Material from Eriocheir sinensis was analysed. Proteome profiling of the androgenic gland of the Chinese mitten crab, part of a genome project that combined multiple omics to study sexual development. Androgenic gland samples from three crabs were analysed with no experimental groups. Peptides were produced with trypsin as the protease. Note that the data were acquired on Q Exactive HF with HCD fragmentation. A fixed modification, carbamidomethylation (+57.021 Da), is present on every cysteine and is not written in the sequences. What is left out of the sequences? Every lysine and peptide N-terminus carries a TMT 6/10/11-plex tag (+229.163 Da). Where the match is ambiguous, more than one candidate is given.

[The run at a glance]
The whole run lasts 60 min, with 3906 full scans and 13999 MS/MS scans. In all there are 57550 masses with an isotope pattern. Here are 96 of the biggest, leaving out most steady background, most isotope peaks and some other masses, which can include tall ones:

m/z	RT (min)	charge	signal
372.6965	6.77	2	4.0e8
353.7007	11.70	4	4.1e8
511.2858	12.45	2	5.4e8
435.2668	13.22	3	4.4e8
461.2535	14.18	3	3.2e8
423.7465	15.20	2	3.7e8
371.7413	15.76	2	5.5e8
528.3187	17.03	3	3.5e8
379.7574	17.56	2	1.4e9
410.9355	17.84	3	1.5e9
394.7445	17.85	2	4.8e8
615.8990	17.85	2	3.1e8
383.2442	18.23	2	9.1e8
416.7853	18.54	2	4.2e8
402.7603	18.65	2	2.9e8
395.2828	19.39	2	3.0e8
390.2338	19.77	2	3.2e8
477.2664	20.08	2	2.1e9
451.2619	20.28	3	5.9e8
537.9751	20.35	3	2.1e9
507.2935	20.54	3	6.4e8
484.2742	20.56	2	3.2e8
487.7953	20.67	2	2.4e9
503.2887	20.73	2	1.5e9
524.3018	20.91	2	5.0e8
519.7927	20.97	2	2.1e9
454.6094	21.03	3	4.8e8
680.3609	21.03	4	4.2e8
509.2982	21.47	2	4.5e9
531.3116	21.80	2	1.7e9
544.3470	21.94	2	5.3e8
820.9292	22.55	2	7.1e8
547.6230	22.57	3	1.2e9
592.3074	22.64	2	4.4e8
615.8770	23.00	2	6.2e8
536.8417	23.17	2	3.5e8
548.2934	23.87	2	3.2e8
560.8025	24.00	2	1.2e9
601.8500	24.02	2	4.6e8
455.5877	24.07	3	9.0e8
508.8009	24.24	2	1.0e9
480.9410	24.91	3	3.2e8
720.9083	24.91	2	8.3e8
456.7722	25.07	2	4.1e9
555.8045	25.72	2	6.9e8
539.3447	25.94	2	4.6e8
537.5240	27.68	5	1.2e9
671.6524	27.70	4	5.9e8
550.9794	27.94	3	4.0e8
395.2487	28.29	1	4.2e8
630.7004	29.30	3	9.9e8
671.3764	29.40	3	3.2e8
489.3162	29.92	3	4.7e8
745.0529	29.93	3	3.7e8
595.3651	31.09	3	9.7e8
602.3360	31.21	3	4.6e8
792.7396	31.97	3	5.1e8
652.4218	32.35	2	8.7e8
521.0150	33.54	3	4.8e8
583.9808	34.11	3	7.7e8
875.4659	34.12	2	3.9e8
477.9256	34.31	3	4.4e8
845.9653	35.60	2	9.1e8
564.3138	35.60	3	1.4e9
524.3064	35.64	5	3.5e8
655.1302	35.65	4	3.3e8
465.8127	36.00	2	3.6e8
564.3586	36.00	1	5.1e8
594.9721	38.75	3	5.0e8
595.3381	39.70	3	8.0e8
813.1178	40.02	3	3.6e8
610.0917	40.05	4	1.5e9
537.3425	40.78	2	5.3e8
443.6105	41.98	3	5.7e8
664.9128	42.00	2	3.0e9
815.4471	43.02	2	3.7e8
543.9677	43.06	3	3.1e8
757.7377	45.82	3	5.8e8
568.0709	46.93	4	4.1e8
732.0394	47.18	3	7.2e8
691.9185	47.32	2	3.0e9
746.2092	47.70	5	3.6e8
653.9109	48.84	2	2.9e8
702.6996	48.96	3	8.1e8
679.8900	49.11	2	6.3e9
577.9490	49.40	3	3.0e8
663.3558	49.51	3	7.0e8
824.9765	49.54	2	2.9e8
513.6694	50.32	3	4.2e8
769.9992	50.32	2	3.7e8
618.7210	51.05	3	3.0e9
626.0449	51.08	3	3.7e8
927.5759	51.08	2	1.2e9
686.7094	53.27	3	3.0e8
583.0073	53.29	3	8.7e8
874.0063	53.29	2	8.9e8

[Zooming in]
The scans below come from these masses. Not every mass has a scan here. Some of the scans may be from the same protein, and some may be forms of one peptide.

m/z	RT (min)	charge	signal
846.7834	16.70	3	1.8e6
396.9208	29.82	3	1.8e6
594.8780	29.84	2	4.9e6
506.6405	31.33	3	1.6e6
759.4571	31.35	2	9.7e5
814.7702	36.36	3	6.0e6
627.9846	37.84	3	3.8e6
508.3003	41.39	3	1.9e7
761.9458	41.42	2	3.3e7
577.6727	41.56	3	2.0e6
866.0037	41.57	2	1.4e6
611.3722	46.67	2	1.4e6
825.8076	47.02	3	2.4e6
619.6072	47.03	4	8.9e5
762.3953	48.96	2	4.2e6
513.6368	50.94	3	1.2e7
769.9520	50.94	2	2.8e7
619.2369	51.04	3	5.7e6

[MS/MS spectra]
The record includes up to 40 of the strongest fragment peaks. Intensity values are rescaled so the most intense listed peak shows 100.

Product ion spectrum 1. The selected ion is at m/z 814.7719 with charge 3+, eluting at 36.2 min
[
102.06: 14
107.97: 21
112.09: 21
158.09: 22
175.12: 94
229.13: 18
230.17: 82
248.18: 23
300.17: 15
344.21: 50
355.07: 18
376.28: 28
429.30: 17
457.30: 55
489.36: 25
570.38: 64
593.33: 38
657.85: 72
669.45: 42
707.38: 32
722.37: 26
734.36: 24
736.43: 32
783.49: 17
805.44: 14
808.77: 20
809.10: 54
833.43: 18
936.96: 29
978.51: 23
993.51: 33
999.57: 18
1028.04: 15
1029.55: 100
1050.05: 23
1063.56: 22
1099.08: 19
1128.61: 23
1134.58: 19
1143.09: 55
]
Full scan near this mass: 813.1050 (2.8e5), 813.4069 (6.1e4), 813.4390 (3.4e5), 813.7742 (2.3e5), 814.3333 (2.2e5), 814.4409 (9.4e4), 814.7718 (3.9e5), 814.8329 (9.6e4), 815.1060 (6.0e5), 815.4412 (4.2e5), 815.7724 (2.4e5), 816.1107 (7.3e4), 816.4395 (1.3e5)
Likeliest peptide: NLIVNSEEERPVVCSVAAAR
How sure: almost certain
Peaks accounted for:
1029.55	y10
175.12	y1
230.17	whole tag
657.85	y12(2+)
570.38	b3
457.30	b2
809.10	p-NH3(3+)
344.21	b1
669.45	b4
593.33	y11(2+)
993.51	y18(2+)
707.38	b10(2+)
936.96	y17(2+)
722.37	y13(2+)
734.36	y7
1128.61	b8
978.51	b15(2+)
1050.05	y19(2+)
1063.56	b17(2+)
158.09	y1-NH3
112.09	immonium R-NH3
808.77	p-H2O(3+)
1099.08	b18(2+)
1134.58	b19(2+)
833.43	y8
229.13	y2-NH3
999.57	b7
429.30	a2
783.49	b5
300.17	y3-NH3
1028.04	b16(2+)
102.06	immonium E
805.44	b12(2+)

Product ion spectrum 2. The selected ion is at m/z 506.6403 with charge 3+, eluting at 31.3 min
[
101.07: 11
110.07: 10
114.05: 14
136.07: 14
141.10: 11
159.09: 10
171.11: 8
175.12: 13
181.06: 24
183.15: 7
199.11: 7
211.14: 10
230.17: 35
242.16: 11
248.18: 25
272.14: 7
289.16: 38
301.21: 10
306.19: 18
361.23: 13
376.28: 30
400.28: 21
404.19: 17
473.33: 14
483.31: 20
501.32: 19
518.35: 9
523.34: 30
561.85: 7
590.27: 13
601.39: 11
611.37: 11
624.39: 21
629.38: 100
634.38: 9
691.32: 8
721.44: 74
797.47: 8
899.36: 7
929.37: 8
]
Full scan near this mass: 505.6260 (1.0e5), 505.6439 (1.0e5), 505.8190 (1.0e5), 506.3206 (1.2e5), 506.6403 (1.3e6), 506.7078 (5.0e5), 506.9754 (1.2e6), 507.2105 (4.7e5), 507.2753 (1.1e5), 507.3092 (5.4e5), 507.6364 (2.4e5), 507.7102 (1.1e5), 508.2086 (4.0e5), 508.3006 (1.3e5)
Likeliest peptide: AVTQPAPTFK
How sure: almost certain
Peaks accounted for:
629.38	b4
721.44	y4
230.17	whole tag
523.34	y2
376.28	y1
624.39	y3
400.28	b2
483.31	b3-H2O
501.32	b3
473.33	a3
361.23	y4(2+)
101.07	immonium Q
601.39	a4
611.37	b4-H2O
301.21	b1
171.11	internal-PT-CO
797.47	b6
199.11	internal-PT

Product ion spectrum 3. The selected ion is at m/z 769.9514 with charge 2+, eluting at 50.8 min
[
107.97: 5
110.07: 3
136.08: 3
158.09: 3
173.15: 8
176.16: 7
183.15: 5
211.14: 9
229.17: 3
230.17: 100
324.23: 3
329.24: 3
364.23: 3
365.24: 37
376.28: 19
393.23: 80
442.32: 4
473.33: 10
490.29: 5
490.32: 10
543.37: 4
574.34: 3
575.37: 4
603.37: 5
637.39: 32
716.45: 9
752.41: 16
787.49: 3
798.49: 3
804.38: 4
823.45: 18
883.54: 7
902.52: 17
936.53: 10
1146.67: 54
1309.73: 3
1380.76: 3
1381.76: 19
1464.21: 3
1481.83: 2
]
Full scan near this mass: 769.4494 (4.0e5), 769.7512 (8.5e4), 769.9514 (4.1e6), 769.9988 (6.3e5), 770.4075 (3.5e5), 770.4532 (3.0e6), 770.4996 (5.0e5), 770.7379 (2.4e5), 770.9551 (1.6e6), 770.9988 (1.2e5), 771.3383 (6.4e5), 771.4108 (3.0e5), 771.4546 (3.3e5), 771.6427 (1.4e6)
Likeliest peptide: YPLLADFNK
How sure: almost certain
Peaks accounted for:
230.17	whole tag
393.23	b1
1146.67	y8
365.24	a1
637.39	y3
376.28	y1
823.45	y5
902.52	b6
752.41	y4
490.32	y2
936.53	y6
211.14	internal-PL
716.45	b4
183.15	internal-PL-CO
603.37	b3
490.29	b2
575.37	a3
787.49	b5
324.23	internal-PLL
136.08	immonium Y

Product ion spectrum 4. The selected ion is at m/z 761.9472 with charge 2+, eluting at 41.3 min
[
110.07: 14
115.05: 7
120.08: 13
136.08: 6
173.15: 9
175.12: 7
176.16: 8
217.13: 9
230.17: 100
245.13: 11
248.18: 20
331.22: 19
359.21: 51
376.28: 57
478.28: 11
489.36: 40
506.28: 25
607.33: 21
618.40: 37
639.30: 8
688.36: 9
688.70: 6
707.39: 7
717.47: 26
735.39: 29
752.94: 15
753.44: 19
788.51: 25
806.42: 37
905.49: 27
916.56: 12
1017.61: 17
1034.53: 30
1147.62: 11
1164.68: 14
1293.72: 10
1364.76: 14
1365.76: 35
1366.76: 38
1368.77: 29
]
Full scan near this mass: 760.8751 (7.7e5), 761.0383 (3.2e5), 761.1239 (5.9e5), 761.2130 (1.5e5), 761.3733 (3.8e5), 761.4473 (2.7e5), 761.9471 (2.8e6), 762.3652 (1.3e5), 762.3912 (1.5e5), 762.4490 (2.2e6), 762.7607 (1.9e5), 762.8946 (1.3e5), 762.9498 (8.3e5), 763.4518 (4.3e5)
Likeliest peptide: EFTQAVELK
How sure: almost certain
Peaks accounted for:
230.17	whole tag
376.28	y1
359.21	b1
489.36	y2
806.42	b5
618.40	y3
1034.53	b7
735.39	b4
905.49	b6
717.47	y4
506.28	b2
788.51	y5
607.33	b3
331.22	a1
753.44	p-NH3(2+)
1017.61	y7
752.94	p-H2O(2+)
1164.68	y8
120.08	immonium F
916.56	y6
478.28	a2
1147.62	b8
707.39	a4

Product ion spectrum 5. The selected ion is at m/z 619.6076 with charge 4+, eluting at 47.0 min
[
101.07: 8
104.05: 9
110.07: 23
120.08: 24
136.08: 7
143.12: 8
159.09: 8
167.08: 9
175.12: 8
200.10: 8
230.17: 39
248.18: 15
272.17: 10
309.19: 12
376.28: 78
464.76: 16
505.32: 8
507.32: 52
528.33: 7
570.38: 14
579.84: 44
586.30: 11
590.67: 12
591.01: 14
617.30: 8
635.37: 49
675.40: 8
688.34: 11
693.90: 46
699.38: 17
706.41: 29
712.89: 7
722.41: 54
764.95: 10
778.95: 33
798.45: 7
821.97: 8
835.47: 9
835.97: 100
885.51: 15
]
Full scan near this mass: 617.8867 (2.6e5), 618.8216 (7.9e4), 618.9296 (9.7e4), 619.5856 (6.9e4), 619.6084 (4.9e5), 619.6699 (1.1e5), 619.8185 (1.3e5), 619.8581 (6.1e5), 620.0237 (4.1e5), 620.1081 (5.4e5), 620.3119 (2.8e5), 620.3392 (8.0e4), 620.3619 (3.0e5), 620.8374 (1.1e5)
Likeliest peptide: EEEAIKLDGLNVAQMK
How sure: almost certain
Peaks accounted for:
835.97	b11(2+)
376.28	y1
722.41	b9(2+)
507.32	y2
635.37	y3
693.90	b8(2+)
579.84	b6(2+)
230.17	whole tag
778.95	b10(2+)
706.41	y4
885.51	b12(2+)
688.34	b4
104.05	immonium M
101.07	immonium Q
617.30	b3
200.10	internal-AQ

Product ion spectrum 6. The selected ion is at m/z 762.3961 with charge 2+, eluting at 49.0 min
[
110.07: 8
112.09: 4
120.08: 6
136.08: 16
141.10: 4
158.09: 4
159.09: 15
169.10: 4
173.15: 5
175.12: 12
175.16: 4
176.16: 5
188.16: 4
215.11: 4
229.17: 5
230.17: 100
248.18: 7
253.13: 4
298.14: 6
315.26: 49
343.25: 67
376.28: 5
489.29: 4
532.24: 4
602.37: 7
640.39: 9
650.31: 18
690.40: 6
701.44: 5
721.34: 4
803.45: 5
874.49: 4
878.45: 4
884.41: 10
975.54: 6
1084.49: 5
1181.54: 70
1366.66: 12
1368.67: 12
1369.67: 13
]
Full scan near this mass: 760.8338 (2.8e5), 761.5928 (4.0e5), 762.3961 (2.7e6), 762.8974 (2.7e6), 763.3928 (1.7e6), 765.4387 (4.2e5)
Likeliest peptide: LPAEYATWMGR
How sure: almost certain
Peaks accounted for:
230.17	whole tag
1181.54	y10
343.25	b1
315.26	a1
136.08	immonium Y
159.09	immonium W
175.12	y1
884.41	y7
640.39	b4
975.54	b7
298.14	internal-PAE
1084.49	y9
803.45	b5
158.09	y1-NH3
874.49	b6
721.34	y6
141.10	internal-PA-CO
169.10	internal-PA
112.09	immonium R-NH3
215.11	y2-NH3
532.24	y4-NH3

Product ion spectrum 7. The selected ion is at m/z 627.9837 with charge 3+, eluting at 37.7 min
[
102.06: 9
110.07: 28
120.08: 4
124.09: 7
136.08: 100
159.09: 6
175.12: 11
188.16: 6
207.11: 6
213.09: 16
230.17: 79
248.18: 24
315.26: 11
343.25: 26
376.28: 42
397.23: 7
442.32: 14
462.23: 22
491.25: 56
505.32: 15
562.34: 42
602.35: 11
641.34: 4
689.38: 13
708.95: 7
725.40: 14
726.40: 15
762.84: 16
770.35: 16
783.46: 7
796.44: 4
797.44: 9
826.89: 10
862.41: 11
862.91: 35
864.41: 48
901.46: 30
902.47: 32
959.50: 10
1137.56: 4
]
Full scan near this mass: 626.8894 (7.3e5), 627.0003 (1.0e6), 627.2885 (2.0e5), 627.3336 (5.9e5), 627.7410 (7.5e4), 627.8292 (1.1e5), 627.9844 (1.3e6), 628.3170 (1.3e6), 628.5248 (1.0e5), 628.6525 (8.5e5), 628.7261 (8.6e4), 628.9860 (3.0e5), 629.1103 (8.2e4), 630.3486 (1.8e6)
Likeliest peptide: LVCSPDYAYGEK and a sodium ion in place of a proton (+21.982 Da), position not fixed by the fragments
How sure: highly likely
Peaks accounted for:
136.08	immonium Y
230.17	whole tag
376.28	y1
562.34	y3
343.25	b1
770.35	y11(2+)
505.32	y2
725.40	y4
442.32	b2
689.38	b4
602.35	b3
315.26	a1
959.50	y6
102.06	immonium E
796.44	y5

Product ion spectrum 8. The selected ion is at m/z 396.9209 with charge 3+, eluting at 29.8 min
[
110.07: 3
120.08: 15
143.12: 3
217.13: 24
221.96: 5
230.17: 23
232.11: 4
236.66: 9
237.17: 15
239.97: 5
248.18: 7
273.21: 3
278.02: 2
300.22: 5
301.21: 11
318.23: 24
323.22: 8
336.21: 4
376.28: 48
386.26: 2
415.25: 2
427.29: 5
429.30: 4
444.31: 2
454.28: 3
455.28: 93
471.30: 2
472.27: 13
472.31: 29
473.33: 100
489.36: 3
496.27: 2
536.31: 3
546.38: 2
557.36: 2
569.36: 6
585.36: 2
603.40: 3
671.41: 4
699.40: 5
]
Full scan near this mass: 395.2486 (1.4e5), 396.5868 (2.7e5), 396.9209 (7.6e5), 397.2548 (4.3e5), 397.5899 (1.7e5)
Likeliest peptide: QGGLGGLK as its M+1 isotope
How sure: almost certain
Peaks accounted for:
376.28	y1
230.17	whole tag
472.27	b3
699.40	b6
671.41	a6
603.40	y4
489.36	y2
585.36	b4
415.25	b2
557.36	a4
546.38	y3

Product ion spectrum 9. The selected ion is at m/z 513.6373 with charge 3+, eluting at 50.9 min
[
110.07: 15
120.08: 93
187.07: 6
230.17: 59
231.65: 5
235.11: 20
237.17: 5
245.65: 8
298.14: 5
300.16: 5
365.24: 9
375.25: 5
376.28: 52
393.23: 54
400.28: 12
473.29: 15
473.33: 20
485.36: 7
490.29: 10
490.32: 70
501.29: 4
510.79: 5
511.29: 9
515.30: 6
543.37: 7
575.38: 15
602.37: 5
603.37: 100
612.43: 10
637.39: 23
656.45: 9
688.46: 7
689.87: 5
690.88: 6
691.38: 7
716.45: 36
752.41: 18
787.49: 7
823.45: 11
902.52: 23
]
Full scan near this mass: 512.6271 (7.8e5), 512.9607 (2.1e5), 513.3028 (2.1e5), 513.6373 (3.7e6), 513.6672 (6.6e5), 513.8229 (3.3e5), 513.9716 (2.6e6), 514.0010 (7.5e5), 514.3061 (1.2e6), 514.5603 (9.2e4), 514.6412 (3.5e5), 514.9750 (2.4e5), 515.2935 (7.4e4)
Same neutral mass as scan 3, at another charge and at about the same time. The peaks in common include that scan's b4, b5, b6, y1, y2, y3, y4 and y5.
Likeliest peptide: YPLLADFNK
How sure: almost certain
Peaks accounted for:
603.37	b3
120.08	immonium F
490.32	y2
230.17	whole tag
393.23	b1
376.28	y1
716.45	b4
637.39	y3
902.52	b6
752.41	y4
575.38	a3
473.29	y2-NH3
823.45	y5
490.29	b2
365.24	a1
688.46	a4
787.49	b5
187.07	internal-AD
300.16	internal-LAD

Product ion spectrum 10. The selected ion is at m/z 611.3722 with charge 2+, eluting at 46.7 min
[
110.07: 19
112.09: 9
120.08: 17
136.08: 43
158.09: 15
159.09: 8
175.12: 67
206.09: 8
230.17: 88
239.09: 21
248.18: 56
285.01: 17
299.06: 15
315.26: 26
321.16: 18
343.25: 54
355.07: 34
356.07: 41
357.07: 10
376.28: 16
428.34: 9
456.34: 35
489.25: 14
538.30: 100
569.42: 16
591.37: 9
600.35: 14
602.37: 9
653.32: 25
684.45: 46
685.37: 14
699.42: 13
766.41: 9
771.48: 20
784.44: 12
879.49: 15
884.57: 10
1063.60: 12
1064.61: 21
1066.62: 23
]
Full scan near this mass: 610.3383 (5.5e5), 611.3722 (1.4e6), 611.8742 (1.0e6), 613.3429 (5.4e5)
Likeliest peptide: LIIN(+0.98)SLYR
How sure: almost certain
Peaks accounted for:
538.30	y4
230.17	whole tag
175.12	y1
343.25	b1
684.45	b4
136.08	immonium Y
456.34	b2
315.26	a1
653.32	y5
771.48	b5
321.16	y2-NH3
569.42	b3
158.09	y1-NH3
879.49	y7
884.57	b6
428.34	a2
766.41	y6
602.37	p-H2O(2+)
112.09	immonium R-NH3

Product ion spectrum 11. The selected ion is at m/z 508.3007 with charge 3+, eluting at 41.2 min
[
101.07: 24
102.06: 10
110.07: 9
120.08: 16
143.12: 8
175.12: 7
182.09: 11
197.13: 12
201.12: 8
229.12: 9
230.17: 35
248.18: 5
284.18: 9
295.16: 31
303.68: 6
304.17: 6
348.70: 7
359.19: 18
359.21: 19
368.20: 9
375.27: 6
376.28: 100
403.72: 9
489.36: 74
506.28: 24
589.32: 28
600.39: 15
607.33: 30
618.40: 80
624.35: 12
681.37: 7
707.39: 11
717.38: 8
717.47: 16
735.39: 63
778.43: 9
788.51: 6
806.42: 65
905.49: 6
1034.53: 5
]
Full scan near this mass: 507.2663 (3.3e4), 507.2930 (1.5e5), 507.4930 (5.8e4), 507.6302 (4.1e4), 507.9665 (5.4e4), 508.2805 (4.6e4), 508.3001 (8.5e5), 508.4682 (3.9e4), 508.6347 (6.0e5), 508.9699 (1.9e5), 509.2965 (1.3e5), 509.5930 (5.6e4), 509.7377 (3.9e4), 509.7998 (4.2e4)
Same neutral mass as scan 4, in a different charge state and at about the same time. Shared peaks include scan 4's b5, b6, b7, y1, y2, y3, y4 and y5.
Likeliest peptide: EFTQAVELK
How sure: almost certain
Peaks accounted for:
376.28	y1
618.40	y3
489.36	y2
806.42	b5
735.39	b4
230.17	whole tag
607.33	b3
589.32	b3-H2O
101.07	immonium Q
506.28	b2
359.21	b1
120.08	immonium F
717.47	y4
600.39	y3-H2O
707.39	a4
102.06	immonium E
778.43	a5
229.12	internal-VE
201.12	internal-VE-CO
717.38	b4-H2O
788.51	y5
905.49	b6
1034.53	b7

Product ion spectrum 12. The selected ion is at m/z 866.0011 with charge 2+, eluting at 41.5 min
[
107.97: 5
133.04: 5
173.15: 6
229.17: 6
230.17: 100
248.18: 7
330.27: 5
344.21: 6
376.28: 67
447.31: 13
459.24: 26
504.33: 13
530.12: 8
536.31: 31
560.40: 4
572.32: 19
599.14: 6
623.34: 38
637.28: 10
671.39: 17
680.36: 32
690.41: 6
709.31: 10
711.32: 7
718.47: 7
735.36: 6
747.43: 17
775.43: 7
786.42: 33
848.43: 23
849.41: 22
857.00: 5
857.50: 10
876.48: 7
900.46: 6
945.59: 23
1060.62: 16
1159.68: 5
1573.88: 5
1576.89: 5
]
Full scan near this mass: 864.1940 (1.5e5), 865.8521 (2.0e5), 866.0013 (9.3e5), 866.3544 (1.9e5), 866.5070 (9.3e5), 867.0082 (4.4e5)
Likeliest peptide: NDLVN(+0.98)NLGTIAK
How sure: almost certain
Peaks accounted for:
230.17	whole tag
376.28	y1
786.42	b5
459.24	b2
945.59	y7
572.32	b3
671.39	b4
1060.62	y8
447.31	y2
857.50	p-NH3(2+)
718.47	y5
344.21	b1
900.46	b6
857.00	p-H2O(2+)
1159.68	y9
560.40	y3

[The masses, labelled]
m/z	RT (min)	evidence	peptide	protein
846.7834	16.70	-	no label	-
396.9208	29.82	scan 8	QGGLGGLK as its M+1 isotope	Prx3
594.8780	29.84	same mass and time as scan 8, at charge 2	QGGLGGLK as its M+1 isotope	Prx3
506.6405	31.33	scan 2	AVTQPAPTFK	Prx3
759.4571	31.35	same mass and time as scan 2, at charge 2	AVTQPAPTFK	Prx3
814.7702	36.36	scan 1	NLIVNSEEERPVVCSVAAAR	pigr
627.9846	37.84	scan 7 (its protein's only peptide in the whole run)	LVCSPDYAYGEK with a sodium ion in place of a proton (+21.982 Da); the site is not settled	peptidylprolyl isomerase (A0AAU7EA32) (rests on one peptide)
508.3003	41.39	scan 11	EFTQAVELK	Prohibitin (I1E3K0)
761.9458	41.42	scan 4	EFTQAVELK	Prohibitin (I1E3K0)
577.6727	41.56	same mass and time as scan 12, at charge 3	NDLVN(+0.98)NLGTIAK	HSP90
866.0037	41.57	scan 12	NDLVN(+0.98)NLGTIAK	HSP90
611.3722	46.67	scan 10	LIIN(+0.98)SLYR	HSP90
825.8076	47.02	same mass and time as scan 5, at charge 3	EEEAIKLDGLNVAQMK	HSP90
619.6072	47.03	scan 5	EEEAIKLDGLNVAQMK	HSP90
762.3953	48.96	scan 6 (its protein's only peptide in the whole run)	LPAEYATWMGR	XPD (rests on one peptide)
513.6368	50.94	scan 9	YPLLADFNK	Prx3
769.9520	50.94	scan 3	YPLLADFNK	Prx3
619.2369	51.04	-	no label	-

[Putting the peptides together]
- Scans 2, 3, 8 and 9: 3 peptides of thioredoxin-dependent peroxiredoxin (Prx3, A0A7G3S466, Eriocheir sinensis). These scans cover residues 35-44 and 121-137 of its 226 residues.
- Scans 5, 10 and 12: 3 peptides of Heat shock protein 83 (HSP90, A0AAF0YZZ3, Eriocheir sinensis). These scans cover residues 50-65, 86-93 and 155-166 of its 788 residues.